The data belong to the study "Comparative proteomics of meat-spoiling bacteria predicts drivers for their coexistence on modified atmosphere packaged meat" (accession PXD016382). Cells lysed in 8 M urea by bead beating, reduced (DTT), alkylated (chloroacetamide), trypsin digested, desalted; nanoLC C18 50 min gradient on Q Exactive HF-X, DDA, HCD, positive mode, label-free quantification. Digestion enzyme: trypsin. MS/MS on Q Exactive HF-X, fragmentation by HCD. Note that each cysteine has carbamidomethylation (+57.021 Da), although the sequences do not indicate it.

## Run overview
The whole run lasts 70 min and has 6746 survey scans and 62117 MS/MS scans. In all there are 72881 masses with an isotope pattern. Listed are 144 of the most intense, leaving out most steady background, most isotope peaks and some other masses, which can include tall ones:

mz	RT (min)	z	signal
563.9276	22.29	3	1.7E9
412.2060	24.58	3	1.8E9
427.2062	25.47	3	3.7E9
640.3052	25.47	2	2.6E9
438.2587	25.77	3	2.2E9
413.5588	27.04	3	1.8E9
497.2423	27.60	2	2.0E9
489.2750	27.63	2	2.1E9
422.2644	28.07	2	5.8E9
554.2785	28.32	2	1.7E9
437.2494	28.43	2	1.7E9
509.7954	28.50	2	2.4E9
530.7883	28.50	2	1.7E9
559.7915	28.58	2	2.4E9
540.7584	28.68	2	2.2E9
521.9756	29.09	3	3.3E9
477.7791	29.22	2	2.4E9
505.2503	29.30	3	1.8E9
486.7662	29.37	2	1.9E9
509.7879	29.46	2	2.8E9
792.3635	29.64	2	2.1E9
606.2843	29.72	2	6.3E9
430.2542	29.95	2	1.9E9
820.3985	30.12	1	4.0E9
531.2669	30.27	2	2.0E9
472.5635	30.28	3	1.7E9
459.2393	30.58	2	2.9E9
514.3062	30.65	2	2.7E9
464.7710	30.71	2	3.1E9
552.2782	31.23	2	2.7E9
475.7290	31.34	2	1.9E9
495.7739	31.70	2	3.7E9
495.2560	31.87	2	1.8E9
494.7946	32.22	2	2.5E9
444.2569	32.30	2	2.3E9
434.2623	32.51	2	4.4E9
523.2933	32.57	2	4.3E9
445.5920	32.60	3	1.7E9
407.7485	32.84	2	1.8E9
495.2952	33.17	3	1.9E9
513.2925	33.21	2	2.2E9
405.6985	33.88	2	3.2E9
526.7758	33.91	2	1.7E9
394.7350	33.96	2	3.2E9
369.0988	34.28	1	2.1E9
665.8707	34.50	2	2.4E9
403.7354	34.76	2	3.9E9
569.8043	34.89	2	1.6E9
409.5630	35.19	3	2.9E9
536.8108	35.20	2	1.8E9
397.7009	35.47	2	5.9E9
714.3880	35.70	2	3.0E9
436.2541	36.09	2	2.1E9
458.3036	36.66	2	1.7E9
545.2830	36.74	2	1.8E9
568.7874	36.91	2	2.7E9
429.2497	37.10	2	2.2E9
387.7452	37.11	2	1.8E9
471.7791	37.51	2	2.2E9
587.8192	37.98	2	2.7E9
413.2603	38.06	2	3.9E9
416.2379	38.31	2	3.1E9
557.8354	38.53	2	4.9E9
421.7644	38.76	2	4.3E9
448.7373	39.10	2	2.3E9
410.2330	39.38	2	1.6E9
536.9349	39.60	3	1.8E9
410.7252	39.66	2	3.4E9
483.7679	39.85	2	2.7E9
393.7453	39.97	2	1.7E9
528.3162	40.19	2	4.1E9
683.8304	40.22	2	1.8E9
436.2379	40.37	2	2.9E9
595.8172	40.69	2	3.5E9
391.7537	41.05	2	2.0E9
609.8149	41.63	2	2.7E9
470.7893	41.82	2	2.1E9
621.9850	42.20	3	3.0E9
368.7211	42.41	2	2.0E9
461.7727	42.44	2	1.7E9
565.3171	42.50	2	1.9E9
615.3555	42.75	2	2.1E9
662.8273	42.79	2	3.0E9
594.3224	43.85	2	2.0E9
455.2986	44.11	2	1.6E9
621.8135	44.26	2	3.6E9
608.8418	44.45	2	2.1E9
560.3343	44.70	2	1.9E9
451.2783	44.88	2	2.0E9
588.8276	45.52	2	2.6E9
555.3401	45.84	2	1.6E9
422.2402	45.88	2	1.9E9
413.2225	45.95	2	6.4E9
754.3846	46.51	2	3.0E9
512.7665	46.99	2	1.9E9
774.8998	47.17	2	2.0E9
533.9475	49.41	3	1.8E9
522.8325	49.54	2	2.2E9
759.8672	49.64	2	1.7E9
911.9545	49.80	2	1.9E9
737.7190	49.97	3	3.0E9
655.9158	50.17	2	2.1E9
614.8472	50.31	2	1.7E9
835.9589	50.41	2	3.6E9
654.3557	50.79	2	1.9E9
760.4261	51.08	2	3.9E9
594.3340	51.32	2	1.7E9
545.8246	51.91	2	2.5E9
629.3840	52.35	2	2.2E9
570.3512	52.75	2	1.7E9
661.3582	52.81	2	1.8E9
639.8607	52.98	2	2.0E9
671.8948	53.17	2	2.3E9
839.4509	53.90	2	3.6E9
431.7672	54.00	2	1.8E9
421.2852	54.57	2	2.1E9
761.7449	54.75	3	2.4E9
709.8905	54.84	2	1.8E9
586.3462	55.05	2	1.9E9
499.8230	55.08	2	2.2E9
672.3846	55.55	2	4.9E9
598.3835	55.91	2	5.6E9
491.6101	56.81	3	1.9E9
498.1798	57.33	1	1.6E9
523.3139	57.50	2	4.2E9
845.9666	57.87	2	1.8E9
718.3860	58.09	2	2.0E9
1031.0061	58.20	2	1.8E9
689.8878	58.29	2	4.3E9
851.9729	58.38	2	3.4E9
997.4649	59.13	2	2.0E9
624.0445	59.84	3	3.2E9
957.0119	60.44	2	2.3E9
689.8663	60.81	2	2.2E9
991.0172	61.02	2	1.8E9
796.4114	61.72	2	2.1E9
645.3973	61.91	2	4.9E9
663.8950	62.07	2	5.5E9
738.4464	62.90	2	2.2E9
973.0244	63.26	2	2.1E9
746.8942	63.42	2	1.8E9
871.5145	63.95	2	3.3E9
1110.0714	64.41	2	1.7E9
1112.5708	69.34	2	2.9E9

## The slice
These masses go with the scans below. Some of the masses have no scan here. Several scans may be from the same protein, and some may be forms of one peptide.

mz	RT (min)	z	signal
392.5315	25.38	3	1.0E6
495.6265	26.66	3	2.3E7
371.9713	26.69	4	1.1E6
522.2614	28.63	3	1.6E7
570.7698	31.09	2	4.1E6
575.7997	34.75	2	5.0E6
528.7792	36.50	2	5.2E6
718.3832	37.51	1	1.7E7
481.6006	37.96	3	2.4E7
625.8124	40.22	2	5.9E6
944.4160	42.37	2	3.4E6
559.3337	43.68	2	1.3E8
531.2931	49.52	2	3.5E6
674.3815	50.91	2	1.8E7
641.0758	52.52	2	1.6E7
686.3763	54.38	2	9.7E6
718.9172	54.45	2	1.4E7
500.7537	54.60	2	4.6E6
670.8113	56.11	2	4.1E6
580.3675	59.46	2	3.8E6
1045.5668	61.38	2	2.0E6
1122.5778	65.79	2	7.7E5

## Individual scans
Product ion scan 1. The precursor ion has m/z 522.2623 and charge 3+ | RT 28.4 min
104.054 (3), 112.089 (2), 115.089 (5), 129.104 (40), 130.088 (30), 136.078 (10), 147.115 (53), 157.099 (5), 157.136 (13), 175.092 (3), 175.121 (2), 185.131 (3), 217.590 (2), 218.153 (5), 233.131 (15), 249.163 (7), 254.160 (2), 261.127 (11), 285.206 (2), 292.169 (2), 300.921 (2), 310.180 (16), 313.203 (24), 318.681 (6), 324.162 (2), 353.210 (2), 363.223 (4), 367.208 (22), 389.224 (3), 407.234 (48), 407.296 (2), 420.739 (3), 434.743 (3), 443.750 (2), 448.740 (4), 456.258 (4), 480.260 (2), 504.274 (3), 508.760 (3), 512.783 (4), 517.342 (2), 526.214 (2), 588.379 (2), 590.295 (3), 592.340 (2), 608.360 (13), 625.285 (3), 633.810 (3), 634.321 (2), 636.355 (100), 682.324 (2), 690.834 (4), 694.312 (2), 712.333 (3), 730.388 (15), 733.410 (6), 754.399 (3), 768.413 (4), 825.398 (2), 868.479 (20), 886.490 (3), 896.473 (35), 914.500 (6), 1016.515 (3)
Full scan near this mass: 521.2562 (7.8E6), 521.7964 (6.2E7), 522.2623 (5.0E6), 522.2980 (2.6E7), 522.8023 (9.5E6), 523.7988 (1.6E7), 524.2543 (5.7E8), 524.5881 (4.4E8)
Likeliest peptide: ALNSYGETHSTASVK
Conf.: highly likely, 90%
Matched peaks:
- y(1)-H2O, 129.104
- y(1)-NH3, 130.088
- imm(Y), 136.078
- y(1), 147.115
- a(2), 157.136
- b(2), 185.131
- y(10)²⁺, 508.760
- y(11)²⁺, 590.295
- y(6), 592.340
- y(12)²⁺, 633.810
- y(13)-NH3²⁺, 682.324
- y(13)²⁺, 690.834
- y(10), 1016.515
Another precursor seems to contribute: GVRPPEPYK (2+), giving b(2) 157.099, y(2) 310.180, b(3) 313.203, y(3) 407.234, b(6) 636.355, y(6) 730.388, b(7) 733.410, y(7) 886.490, b(8) 896.473

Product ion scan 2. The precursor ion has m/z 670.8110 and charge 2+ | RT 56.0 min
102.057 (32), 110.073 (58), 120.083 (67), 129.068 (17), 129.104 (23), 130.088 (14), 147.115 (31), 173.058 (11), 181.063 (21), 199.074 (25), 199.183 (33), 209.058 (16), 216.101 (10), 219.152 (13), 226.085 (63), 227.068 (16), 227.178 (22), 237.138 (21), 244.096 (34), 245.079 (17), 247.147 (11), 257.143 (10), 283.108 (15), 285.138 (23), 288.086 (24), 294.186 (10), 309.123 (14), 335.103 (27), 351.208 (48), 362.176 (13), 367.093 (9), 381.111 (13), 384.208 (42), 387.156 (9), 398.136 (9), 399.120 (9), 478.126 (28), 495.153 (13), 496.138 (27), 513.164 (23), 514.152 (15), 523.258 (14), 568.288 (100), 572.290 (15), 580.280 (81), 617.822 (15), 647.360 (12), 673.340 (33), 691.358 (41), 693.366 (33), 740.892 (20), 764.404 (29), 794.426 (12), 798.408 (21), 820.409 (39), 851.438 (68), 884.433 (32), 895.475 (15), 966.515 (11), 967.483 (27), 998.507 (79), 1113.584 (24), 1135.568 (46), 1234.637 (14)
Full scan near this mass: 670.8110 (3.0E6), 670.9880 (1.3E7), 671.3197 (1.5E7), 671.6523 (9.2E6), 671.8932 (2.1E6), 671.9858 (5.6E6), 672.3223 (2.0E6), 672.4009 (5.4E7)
Likeliest peptide: AGDEFFTSYFR with an M+1 precursor
Conf.: almost certain, 99%
Matched peaks:
- imm(E), 102.057
- imm(F), 120.083
- b(2), 129.068
- a(3), 216.101
- b(3)-H2O, 226.085
- b(3), 244.096
- y(4), 572.290
- y(5), 673.340
- y(6), 820.409
- y(7), 967.483

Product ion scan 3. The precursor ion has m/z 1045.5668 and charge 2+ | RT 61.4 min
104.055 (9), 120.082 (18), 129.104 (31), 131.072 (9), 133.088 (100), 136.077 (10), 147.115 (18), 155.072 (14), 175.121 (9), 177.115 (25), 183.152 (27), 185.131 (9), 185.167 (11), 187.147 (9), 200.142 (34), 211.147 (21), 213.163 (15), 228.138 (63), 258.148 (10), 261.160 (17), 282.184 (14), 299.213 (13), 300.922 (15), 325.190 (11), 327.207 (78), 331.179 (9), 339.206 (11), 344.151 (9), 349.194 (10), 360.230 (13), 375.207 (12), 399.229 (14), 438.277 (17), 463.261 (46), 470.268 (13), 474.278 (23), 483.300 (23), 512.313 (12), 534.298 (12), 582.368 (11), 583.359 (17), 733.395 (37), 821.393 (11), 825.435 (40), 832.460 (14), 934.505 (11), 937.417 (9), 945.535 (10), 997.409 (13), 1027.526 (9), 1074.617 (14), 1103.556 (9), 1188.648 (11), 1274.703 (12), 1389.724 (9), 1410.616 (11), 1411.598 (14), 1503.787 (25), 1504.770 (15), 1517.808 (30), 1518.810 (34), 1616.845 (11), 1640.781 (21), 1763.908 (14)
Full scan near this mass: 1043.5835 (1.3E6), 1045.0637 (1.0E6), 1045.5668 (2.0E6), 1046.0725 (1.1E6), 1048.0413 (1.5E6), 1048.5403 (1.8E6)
Likeliest peptide: NLVFINDSLELVSNTAVNK
Conf.: highly likely, 90%
Matched peaks:
- imm(F), 120.082
- y(1)-H2O, 129.104
- y(1), 147.115
- a(2), 200.142
- b(2), 228.138
- y(2), 261.160
- a(3), 299.213
- b(3), 327.207
- y(3), 360.230
- internal FIN, 375.207
- b(4), 474.278
- y(7), 733.395
- y(8), 832.460
- y(9), 945.535
- y(12), 1274.703
- y(13), 1389.724
- y(14), 1503.787
- y(15), 1616.845

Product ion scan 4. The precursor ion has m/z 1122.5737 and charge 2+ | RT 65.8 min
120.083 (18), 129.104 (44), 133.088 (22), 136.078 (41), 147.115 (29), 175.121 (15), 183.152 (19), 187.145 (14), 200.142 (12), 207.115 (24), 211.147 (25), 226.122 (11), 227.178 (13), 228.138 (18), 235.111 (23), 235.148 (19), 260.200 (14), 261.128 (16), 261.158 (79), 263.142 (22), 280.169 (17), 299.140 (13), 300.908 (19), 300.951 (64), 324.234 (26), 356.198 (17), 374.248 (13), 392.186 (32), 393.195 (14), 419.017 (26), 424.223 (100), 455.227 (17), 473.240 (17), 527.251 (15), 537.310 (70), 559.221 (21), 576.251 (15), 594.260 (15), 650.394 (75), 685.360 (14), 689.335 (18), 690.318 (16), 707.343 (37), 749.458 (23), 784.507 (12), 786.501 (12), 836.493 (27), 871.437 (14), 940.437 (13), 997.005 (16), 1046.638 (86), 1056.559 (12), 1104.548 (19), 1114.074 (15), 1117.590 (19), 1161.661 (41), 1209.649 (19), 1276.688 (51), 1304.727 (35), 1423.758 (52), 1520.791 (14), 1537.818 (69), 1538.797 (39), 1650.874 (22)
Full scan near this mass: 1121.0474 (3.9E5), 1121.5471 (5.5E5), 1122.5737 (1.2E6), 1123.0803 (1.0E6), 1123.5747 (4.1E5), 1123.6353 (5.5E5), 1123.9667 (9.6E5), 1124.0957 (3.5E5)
Likeliest peptide: AYSGTNLNFDDPLSVLLYNK
Conf.: almost certain, 99%
Matched peaks:
- imm(F), 120.083
- y(1)-H2O, 129.104
- imm(Y), 136.078
- y(1), 147.115
- internal PL-CO, 183.152
- internal NL-CO, 200.142
- a(2), 207.115
- internal PL, 211.147
- internal LL, 227.178
- internal NL, 228.138
- b(2), 235.111
- y(2), 261.158
- y(3), 424.223
- y(4), 537.310
- b(6)-H2O, 576.251
- b(6), 594.260
- y(5), 650.394
- b(7)-H2O, 689.335
- b(7)-NH3, 690.318
- b(7), 707.343
- y(6), 749.458
- y(7), 836.493
- y(18)-NH3²⁺, 997.005
- y(9), 1046.638
- prec-NH3²⁺, 1114.074
- y(10), 1161.661
- y(11), 1276.688
- y(12), 1423.758
- y(13)-NH3, 1520.791
- y(13), 1537.818
- y(14), 1650.874

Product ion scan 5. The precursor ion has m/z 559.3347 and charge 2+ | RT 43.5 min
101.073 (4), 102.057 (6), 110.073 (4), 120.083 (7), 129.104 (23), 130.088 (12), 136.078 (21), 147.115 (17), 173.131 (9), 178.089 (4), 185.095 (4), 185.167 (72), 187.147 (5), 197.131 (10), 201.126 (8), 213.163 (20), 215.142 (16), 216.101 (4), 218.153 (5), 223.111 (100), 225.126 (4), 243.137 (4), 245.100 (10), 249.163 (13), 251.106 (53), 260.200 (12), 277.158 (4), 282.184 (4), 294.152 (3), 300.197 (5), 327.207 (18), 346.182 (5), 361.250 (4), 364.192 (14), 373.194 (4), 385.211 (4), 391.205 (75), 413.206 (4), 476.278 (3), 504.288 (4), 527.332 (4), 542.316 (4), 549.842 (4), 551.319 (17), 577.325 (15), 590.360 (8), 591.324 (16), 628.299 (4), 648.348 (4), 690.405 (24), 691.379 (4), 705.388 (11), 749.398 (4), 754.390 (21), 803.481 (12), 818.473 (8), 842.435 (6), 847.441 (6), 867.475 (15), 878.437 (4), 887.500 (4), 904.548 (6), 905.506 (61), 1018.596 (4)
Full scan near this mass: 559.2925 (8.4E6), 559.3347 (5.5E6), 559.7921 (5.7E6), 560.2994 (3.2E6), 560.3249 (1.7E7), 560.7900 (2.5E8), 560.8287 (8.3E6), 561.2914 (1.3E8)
Likeliest peptide: VISLDTQTIK
Conf.: almost certain, 99%
Matched peaks:
- imm(Q), 101.073
- y(1)-H2O, 129.104
- y(1)-NH3, 130.088
- y(1), 147.115
- a(2), 185.167
- b(2), 213.163
- y(2), 260.200
- b(3)-H2O, 282.184
- b(3), 300.197
- y(3), 361.250
- y(5), 590.360
- y(6), 705.388
- y(7), 818.473
- y(8)-H2O, 887.500
- y(8), 905.506
- y(9), 1018.596

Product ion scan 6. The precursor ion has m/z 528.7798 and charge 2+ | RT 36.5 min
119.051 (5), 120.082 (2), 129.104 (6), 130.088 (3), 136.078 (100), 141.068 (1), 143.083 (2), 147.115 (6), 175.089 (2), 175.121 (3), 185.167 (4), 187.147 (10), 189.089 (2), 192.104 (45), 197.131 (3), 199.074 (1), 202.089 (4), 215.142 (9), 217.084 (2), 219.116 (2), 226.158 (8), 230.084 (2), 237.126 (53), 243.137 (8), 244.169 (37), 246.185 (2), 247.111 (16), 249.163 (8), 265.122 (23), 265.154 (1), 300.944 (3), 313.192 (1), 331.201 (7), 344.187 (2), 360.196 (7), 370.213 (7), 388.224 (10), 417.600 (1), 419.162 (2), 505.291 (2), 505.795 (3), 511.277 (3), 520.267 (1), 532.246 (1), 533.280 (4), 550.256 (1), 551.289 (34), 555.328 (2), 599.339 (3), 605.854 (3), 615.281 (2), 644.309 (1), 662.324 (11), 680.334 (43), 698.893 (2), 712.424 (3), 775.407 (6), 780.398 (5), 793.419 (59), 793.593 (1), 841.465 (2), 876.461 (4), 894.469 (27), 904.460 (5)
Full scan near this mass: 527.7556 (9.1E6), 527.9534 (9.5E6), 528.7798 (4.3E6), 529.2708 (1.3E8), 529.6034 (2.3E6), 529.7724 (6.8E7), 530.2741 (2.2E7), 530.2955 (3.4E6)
Likeliest peptide: YLNYEQVK
Conf.: highly likely, 90%
Matched peaks:
- y(1)-NH3, 130.088
- imm(Y), 136.078
- y(1), 147.115
- y(4)-H2O²⁺, 243.137
- y(2), 246.185
- a(2), 249.163
- prec-NH3²⁺, 520.267
- y(6), 780.398
- y(7)-NH3, 876.461

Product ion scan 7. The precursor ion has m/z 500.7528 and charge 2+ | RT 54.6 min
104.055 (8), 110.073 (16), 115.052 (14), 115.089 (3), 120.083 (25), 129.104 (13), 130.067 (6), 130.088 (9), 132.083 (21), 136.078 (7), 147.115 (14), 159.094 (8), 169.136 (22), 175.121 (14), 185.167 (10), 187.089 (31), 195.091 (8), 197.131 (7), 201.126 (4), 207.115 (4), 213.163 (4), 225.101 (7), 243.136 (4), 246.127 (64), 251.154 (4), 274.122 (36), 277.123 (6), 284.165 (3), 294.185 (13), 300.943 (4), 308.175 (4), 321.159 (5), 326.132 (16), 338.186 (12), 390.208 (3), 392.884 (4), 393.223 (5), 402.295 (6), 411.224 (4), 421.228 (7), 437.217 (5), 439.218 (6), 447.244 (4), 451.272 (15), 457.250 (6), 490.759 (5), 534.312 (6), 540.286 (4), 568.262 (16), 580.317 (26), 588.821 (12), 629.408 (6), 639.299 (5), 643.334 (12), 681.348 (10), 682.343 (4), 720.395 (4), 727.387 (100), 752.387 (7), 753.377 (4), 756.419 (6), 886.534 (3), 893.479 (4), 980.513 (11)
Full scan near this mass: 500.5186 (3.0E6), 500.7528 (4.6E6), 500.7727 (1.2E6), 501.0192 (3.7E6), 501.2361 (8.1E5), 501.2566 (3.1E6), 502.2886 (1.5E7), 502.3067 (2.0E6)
Likeliest peptide: SWFELYR
Conf.: almost certain, 98%
Matched peaks:
- imm(F), 120.083
- imm(Y), 136.078
- imm(W), 159.094
- y(1), 175.121
- internal EL, 243.136
- a(2), 246.127
- b(2), 274.122
- internal FE, 277.123
- y(2)-NH3, 321.159
- y(2), 338.186
- internal FEL, 390.208
- y(3), 451.272
- y(4), 580.317
- y(5), 727.387
Another precursor seems to contribute: MGHIELAAPVSHIWYFK (4+), giving y(1) 147.115, y(2) 294.185, b(3) 326.132, b(4) 439.218, y(3) 457.250, b(5) 568.262, y(4) 643.334, b(6) 681.348, b(7) 752.387, y(5) 756.419, y(6) 893.479, y(7) 980.513

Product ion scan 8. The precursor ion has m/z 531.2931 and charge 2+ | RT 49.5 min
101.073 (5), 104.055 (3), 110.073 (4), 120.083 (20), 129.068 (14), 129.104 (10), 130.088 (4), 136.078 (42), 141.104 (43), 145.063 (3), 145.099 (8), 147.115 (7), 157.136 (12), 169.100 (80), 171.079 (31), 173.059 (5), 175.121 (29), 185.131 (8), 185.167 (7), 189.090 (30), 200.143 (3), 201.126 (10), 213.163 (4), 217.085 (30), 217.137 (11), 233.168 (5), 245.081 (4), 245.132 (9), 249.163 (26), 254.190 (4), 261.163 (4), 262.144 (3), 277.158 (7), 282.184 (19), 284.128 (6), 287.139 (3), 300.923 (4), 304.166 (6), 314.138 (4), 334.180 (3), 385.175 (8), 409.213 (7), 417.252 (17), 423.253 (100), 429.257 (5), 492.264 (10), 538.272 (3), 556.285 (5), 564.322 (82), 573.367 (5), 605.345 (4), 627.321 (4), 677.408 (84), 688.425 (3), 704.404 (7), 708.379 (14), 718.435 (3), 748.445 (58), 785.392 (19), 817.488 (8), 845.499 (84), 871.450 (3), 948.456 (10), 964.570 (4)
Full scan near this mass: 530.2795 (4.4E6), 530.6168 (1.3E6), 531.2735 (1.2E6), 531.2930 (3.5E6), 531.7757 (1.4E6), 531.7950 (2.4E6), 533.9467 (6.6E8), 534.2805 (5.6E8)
Likeliest peptide: TDPAIFLER
Conf.: almost certain, 99%
Matched peaks:
- imm(F), 120.083
- internal PA-CO, 141.104
- internal AI-CO, 157.136
- internal PA, 169.100
- y(1), 175.121
- internal AI, 185.131
- a(2), 189.090
- b(2), 217.085
- internal IF-CO, 233.168
- internal IF, 261.163
- internal PAI, 282.184
- internal DPA, 284.128
- y(2)-NH3, 287.139
- y(2), 304.166
- b(3), 314.138
- b(4), 385.175
- y(3), 417.252
- y(7)²⁺, 423.253
- internal PAIF, 429.257
- y(4), 564.322
- b(6)-H2O, 627.321
- y(5), 677.408
- y(6), 748.445
- y(7), 845.499
Another precursor seems to contribute: IYGTAFFDK (2+), giving y(1) 147.115, y(2) 262.144, b(2) 277.158, b(3) 334.180, y(3) 409.213, y(4) 556.285, y(7) 785.392, y(8) 948.456

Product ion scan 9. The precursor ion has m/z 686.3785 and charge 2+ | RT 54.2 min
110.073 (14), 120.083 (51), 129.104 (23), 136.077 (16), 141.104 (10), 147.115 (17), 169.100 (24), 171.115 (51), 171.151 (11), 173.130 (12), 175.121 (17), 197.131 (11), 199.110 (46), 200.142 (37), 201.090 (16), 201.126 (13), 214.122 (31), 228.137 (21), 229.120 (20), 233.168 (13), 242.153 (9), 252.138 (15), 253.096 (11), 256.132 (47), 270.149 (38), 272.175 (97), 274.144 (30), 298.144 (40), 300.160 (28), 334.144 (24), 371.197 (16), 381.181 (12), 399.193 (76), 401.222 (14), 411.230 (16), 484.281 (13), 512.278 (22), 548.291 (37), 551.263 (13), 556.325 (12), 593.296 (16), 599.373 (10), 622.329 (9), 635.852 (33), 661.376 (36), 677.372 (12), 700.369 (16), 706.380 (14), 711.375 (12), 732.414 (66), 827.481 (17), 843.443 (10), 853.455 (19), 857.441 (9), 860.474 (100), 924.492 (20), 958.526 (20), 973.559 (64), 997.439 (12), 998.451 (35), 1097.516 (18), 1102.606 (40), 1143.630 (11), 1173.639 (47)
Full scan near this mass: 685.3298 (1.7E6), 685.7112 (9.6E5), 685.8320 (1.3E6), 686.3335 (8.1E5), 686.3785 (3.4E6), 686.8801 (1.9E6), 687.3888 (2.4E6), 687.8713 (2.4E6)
Likeliest peptide: TPAEIQAIFEPR
Conf.: almost certain, 99%
Matched peaks:
- imm(F), 120.083
- internal PA-CO, 141.104
- internal PA, 169.100
- a(2), 171.115
- y(1), 175.121
- b(2), 199.110
- internal AE, 201.090
- a(3), 242.153
- b(3)-H2O, 252.138
- b(3), 270.149
- y(2), 272.175
- internal PAE, 298.144
- a(4), 371.197
- b(4)-H2O, 381.181
- b(4), 399.193
- y(3), 401.222
- internal PAEI, 411.230
- a(5), 484.281
- b(5), 512.278
- y(4), 548.291
- b(6)-H2O, 622.329
- y(11)²⁺, 635.852
- y(5), 661.376
- prec-H2O²⁺, 677.372
- b(7), 711.375
- y(6), 732.414
- y(7)-NH3, 843.443
- y(7), 860.474
- y(8), 973.559
- y(9), 1102.606
- y(10), 1173.639

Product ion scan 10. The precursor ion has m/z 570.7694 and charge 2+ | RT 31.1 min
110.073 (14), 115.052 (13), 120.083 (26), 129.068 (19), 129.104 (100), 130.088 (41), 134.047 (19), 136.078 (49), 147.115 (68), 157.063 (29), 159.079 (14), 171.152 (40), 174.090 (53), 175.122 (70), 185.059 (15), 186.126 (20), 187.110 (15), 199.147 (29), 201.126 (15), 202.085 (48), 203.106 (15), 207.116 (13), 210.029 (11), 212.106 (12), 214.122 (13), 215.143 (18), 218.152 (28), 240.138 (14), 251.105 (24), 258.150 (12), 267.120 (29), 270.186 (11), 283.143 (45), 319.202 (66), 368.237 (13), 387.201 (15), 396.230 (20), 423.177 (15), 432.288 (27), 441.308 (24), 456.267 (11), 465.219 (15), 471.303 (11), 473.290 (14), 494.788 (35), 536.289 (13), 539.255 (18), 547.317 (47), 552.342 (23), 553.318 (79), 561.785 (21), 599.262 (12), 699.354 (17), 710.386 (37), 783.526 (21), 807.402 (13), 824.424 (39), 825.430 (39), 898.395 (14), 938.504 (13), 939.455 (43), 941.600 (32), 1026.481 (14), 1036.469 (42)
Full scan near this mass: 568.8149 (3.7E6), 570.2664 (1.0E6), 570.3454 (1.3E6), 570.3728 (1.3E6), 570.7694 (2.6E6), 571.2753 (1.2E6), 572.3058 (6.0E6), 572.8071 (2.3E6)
Likeliest peptide: NSDNYDITAK
Conf.: almost certain, 99%
Matched peaks:
- y(1)-H2O, 129.104
- y(1)-NH3, 130.088
- imm(Y), 136.078
- y(1), 147.115
- a(2), 174.090
- b(2)-NH3, 185.059
- y(2)-NH3, 201.126
- b(2), 202.085
- y(2), 218.152
- y(3), 319.202
- y(4), 432.288
- y(5), 547.317
- y(6), 710.386
- y(7)-NH3, 807.402
- y(7), 824.424
- y(7)+i, 825.430
- y(8), 939.455
- y(9), 1026.481

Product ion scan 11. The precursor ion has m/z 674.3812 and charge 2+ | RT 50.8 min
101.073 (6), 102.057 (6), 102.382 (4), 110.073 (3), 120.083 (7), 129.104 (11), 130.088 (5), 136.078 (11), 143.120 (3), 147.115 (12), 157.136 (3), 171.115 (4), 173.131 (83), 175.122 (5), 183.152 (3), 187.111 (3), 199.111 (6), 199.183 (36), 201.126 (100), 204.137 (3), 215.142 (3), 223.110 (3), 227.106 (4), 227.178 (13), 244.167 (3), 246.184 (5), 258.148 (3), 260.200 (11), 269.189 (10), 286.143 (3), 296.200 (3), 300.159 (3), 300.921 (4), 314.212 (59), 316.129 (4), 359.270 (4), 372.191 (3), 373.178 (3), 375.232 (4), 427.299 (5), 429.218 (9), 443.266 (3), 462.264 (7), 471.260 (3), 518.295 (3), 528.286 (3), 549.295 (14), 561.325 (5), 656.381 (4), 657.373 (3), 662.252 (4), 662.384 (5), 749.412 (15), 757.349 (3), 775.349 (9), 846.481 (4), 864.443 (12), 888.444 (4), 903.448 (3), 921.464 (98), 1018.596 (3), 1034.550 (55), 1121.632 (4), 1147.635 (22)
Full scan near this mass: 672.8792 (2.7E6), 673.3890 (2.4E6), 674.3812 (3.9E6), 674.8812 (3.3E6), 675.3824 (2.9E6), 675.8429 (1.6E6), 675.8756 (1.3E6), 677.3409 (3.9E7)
Likeliest peptide: SIIIGDSLSSDIK
Conf.: almost certain, 99%
Matched peaks:
- y(1)-H2O, 129.104
- y(1)-NH3, 130.088
- internal IG-CO, 143.120
- y(1), 147.115
- internal IG, 171.115
- a(2), 173.131
- internal II-CO, 199.183
- b(2), 201.126
- internal II, 227.178
- y(2), 260.200
- internal IGD, 286.143
- b(3)-H2O, 296.200
- b(3), 314.212
- internal IGDS, 373.178
- y(3), 375.232
- b(4), 427.299
- y(4), 462.264
- y(5), 549.295
- y(6), 662.384
- y(7), 749.412
- y(8), 864.443
- y(9)-H2O, 903.448
- y(9), 921.464
- y(10), 1034.550
- y(11), 1147.635

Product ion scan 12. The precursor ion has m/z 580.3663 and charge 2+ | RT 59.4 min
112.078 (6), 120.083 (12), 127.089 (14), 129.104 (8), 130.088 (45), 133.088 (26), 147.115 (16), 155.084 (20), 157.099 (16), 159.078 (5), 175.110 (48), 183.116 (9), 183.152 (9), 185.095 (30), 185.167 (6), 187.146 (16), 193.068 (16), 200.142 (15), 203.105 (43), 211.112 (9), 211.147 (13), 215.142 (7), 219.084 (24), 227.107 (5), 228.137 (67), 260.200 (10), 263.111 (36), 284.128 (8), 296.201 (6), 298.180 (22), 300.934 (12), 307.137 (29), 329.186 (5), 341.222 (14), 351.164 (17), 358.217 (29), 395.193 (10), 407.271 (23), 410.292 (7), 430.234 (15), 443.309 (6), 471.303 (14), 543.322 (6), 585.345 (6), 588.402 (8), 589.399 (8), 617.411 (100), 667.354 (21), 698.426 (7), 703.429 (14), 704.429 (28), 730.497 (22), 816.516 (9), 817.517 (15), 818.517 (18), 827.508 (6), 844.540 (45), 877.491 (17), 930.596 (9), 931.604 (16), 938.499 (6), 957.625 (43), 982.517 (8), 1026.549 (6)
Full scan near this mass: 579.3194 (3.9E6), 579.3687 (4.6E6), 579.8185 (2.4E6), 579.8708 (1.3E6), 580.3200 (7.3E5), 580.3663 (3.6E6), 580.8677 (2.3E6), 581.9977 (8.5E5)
Likeliest peptide: TTLNIPIFIK
Conf.: almost certain, 99%
Matched peaks:
- imm(F), 120.083
- y(1)-H2O, 129.104
- y(1)-NH3, 130.088
- y(1), 147.115
- a(2), 175.110
- internal IP-CO, 183.152
- b(2)-H2O, 185.095
- internal TL-CO, 187.146
- internal LN-CO, 200.142
- b(2), 203.105
- internal IP, 211.147
- internal TL, 215.142
- internal LN, 228.137
- y(2), 260.200
- b(3)-H2O, 298.180
- internal TLN, 329.186
- internal LNI, 341.222
- internal PIF, 358.217
- y(3), 407.271
- b(4), 430.234
- internal IPIF, 471.303
- b(5), 543.322
- y(5), 617.411
- y(6), 730.497
- y(7)-NH3, 827.508
- y(7), 844.540
- y(8), 957.625

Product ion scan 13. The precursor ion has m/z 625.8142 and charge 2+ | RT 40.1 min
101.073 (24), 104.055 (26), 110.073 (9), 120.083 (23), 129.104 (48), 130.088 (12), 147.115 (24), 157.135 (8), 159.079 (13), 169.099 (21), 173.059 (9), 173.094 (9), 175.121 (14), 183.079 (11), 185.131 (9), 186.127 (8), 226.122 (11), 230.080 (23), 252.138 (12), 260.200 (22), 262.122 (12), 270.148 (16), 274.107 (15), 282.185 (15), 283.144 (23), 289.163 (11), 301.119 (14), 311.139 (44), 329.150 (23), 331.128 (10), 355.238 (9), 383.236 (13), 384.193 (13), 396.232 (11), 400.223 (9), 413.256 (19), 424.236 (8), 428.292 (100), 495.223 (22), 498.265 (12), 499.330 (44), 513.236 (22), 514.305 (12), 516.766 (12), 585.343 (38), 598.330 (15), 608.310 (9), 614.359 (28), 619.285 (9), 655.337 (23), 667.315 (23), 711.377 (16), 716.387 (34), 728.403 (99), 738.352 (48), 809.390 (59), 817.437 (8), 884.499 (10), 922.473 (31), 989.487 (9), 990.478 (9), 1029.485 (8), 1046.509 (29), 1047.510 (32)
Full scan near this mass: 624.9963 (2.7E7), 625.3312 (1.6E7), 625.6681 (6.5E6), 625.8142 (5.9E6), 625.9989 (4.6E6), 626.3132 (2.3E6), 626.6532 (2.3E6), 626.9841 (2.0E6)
Likeliest peptide: EAQLAASEFER
Conf.: almost certain, 99%
Matched peaks:
- imm(Q), 101.073
- imm(F), 120.083
- a(2), 173.094
- y(1), 175.121
- b(2)-H2O, 183.079
- b(3)-H2O, 311.139
- b(3), 329.150
- y(9)-H2O²⁺, 516.766
- y(5), 667.315
- y(6), 738.352
- y(7), 809.390
- y(8), 922.473

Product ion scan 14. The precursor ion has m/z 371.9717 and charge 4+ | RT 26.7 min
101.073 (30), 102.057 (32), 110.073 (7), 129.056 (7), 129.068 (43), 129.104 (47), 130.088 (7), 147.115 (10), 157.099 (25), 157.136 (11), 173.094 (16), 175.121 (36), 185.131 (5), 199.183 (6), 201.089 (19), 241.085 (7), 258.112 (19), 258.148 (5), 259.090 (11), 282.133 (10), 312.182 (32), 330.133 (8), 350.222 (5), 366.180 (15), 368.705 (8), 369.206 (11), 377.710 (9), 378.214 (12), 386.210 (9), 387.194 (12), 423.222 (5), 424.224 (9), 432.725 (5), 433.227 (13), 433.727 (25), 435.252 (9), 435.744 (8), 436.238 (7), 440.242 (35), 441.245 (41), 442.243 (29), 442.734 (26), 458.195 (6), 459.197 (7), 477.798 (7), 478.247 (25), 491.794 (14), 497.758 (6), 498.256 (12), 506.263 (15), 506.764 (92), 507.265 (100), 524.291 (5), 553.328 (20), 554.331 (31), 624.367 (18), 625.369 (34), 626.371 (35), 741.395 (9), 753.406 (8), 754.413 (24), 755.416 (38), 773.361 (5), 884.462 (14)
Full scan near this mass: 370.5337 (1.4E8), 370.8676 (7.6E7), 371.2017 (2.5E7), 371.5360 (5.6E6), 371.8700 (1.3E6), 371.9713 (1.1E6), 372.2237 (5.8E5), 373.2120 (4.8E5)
Likeliest peptide: LKGDTTRPLVQEK
Conf.: highly likely, 90%
Matched peaks:
- imm(E), 102.057
- y(1)-NH3, 130.088
- y(1), 147.115
- b(5)²⁺, 258.148
- b(7)-H2O²⁺, 377.710
- y(3)-H2O, 386.210
- y(3)-NH3, 387.194
- b(8)²⁺, 435.252
- b(9)²⁺, 491.794
- b(5)-NH3, 498.256
- b(7)-H2O, 754.413
- b(7)-NH3, 755.416

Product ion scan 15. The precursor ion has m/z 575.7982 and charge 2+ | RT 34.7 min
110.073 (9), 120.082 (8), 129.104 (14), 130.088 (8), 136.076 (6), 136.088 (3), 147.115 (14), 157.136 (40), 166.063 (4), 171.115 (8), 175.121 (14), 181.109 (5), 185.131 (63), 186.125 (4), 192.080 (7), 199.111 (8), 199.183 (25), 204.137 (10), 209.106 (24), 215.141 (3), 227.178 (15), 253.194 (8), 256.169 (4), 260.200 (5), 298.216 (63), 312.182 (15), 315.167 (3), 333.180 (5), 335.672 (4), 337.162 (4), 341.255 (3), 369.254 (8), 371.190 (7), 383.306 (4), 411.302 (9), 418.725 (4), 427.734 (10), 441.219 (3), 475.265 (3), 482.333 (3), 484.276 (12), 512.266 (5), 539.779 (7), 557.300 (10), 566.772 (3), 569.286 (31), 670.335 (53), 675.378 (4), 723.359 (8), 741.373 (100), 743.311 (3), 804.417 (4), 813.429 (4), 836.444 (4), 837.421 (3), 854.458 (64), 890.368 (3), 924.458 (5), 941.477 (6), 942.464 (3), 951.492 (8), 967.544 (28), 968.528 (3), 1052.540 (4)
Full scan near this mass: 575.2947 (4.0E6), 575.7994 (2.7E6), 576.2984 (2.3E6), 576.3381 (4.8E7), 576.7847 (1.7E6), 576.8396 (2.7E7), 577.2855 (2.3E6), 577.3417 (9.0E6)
Likeliest peptide: AHQNEYFLK with an M+1 precursor
Conf.: more likely than not, 80%
Could also be: none of these (less likely, 20%)
Matched peaks:
- imm(H), 110.073
- imm(F), 120.082
- y(1)-H2O, 129.104
- y(1)-NH3, 130.088
- imm(Y), 136.076
- y(1), 147.115
- a(2), 181.109
- b(2), 209.106
- y(2), 260.200
- b(3), 337.162
- y(8)²⁺, 539.779
- prec-NH3²⁺, 566.772
- b(6), 743.311
- y(6), 813.429
- b(7), 890.368
- y(7)-NH3, 924.458
- y(7), 941.477

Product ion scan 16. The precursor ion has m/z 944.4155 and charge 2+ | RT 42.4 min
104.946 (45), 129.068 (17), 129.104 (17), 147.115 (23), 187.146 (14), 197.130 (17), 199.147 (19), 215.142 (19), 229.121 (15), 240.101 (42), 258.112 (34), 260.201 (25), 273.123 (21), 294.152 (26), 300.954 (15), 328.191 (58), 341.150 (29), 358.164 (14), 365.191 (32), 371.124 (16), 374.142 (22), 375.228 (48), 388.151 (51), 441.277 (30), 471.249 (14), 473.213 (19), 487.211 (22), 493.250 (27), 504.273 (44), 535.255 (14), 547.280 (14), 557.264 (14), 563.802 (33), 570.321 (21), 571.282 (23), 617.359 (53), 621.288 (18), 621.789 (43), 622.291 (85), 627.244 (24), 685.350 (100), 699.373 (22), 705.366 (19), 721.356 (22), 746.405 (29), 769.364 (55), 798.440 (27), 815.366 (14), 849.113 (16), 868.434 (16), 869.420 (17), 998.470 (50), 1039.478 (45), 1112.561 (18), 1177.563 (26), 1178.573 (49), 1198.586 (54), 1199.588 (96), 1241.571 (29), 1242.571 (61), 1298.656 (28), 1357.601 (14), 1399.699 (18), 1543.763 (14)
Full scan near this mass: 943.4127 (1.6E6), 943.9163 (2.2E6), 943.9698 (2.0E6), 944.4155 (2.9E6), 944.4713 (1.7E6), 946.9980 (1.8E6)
Likeliest peptide: unidentified

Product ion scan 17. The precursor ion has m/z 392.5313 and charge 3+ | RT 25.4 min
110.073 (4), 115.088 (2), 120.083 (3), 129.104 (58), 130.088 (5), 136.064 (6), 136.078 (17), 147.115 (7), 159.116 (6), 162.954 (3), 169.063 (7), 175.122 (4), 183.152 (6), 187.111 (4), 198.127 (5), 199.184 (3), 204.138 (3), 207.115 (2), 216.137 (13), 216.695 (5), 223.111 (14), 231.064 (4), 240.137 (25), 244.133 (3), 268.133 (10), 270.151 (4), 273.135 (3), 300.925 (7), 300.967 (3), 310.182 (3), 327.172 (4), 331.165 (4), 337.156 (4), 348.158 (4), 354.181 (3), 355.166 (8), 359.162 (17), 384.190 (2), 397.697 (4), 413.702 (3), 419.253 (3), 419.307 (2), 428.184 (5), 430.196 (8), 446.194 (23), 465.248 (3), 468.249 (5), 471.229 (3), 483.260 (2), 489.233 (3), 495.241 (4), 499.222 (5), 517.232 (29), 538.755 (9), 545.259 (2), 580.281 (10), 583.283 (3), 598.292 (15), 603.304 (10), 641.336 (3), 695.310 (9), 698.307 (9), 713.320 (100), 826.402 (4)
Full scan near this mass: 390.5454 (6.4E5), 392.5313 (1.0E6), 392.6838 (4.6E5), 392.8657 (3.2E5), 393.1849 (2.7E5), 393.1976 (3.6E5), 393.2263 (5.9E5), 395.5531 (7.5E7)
Likeliest peptide: VSYKDN(deam)GTYK
Conf.: highly likely, 90%
Matched peaks:
- y(1)-H2O, 129.104
- y(1)-NH3, 130.088
- imm(Y), 136.078
- y(1), 147.115
- a(2), 159.116
- b(2), 187.111
- y(2), 310.182
- y(7)²⁺, 413.702
- y(4), 468.249
- y(8)²⁺, 495.241
- y(9)²⁺, 538.755
- y(5), 583.283
- y(6), 698.307
- y(7), 826.402

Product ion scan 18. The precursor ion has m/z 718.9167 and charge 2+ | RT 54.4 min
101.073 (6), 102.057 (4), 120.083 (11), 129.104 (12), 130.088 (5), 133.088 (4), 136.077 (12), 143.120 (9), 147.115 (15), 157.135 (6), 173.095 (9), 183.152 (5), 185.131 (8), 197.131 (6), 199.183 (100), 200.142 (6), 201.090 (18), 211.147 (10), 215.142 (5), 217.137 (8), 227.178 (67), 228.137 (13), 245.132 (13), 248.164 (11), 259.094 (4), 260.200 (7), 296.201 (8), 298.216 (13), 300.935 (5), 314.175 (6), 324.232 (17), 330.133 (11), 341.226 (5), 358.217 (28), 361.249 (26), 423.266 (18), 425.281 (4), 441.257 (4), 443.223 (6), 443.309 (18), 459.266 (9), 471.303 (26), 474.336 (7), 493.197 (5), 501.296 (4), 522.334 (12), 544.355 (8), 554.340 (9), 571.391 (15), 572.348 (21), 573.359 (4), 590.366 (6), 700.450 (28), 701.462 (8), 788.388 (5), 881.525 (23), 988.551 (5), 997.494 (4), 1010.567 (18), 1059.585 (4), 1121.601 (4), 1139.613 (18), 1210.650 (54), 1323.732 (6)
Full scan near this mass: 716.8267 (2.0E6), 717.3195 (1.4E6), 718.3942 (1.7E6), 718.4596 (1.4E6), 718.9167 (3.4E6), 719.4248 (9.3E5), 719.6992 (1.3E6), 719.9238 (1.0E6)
Likeliest peptide: ILAEEYPVVYLK
Conf.: almost certain, 99%
Matched peaks:
- imm(E), 102.057
- y(1)-H2O, 129.104
- y(1)-NH3, 130.088
- imm(Y), 136.077
- y(1), 147.115
- internal LA-CO, 157.135
- internal AE-CO, 173.095
- internal LA, 185.131
- internal PV, 197.131
- a(2), 199.183
- internal AE, 201.090
- b(2), 227.178
- internal EE, 259.094
- y(2), 260.200
- internal PVV, 296.201
- b(3), 298.216
- internal LAE, 314.175
- internal AEE, 330.133
- y(3), 423.266
- internal YPVV, 459.266
- internal AEEY, 493.197
- y(4), 522.334
- internal PVVYL, 572.348
- y(7), 881.525
- y(8), 1010.567
- y(9)-H2O, 1121.601
- y(9), 1139.613
- y(10), 1210.650
- y(11), 1323.732

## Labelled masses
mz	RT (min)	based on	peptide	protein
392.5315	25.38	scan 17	VSYKDN(deam)GTYK	Site-specific integrase (A0A5F0MQS0)
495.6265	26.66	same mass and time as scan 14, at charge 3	LKGDTTRPLVQEK	aroK
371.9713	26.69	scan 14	LKGDTTRPLVQEK	aroK
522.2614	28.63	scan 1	ALNSYGETHSTASVK	Site-specific integrase (A0A5F0MQS0)
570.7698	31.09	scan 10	NSDNYDITAK	WxL domain-containing protein (A0A7Z8D0K4)
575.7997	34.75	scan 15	AHQNEYFLK with an M+1 precursor (uncertain)	Site-specific integrase (A0A5F0MQS0), if the peptide is right
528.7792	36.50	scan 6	YLNYEQVK	Site-specific integrase (A0A5F0MQS0)
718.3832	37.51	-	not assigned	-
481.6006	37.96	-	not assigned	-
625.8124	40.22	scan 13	EAQLAASEFER	Site-specific integrase (A0A5F0MQS0)
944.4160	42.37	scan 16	not assigned	-
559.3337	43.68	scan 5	VISLDTQTIK	Site-specific integrase (A0A5F0MQS0)
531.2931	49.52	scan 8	TDPAIFLER	aroK
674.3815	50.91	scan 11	SIIIGDSLSSDIK	Noncanonical pyrimidine nucleotidase, YjjG family (A0A7Z8G4A4)
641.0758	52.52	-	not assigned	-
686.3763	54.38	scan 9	TPAEIQAIFEPR	aroK
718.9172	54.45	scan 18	ILAEEYPVVYLK	aroK
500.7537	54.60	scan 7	SWFELYR	Site-specific integrase (A0A5F0MQS0)
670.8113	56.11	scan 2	AGDEFFTSYFR with an M+1 precursor	Site-specific integrase (A0A5F0MQS0)
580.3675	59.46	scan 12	TTLNIPIFIK	WxL domain-containing protein (A0A7Z8D0K4)
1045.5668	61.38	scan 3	NLVFINDSLELVSNTAVNK	Site-specific integrase (A0A5F0MQS0)
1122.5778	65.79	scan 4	AYSGTNLNFDDPLSVLLYNK	WxL domain-containing protein (A0A7Z8D0K4)

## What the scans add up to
- Scans 1, 2, 3, 5, 6, 7, 13 and 17: 8 peptides of Site-specific integrase (CKN69_00785, A0A5F0MQS0). These scans cover residues 15-24, 36-46, 56-73, 112-126, 168-175, 248-257 and 280-298 of its 377 residues. Scan 15 may belong here too.
- Scans 4, 10 and 12: 3 peptides of WxL domain-containing protein (CKN69_07125, A0A7Z8D0K4). These scans cover residues 166-175, 520-539 and 788-797 of its 1243 residues.
- Scans 8, 9, 14 and 18: 4 peptides of Shikimate kinase (aroK, A0A5F0MFJ3). These scans cover residues 80-125 of its 159 residues.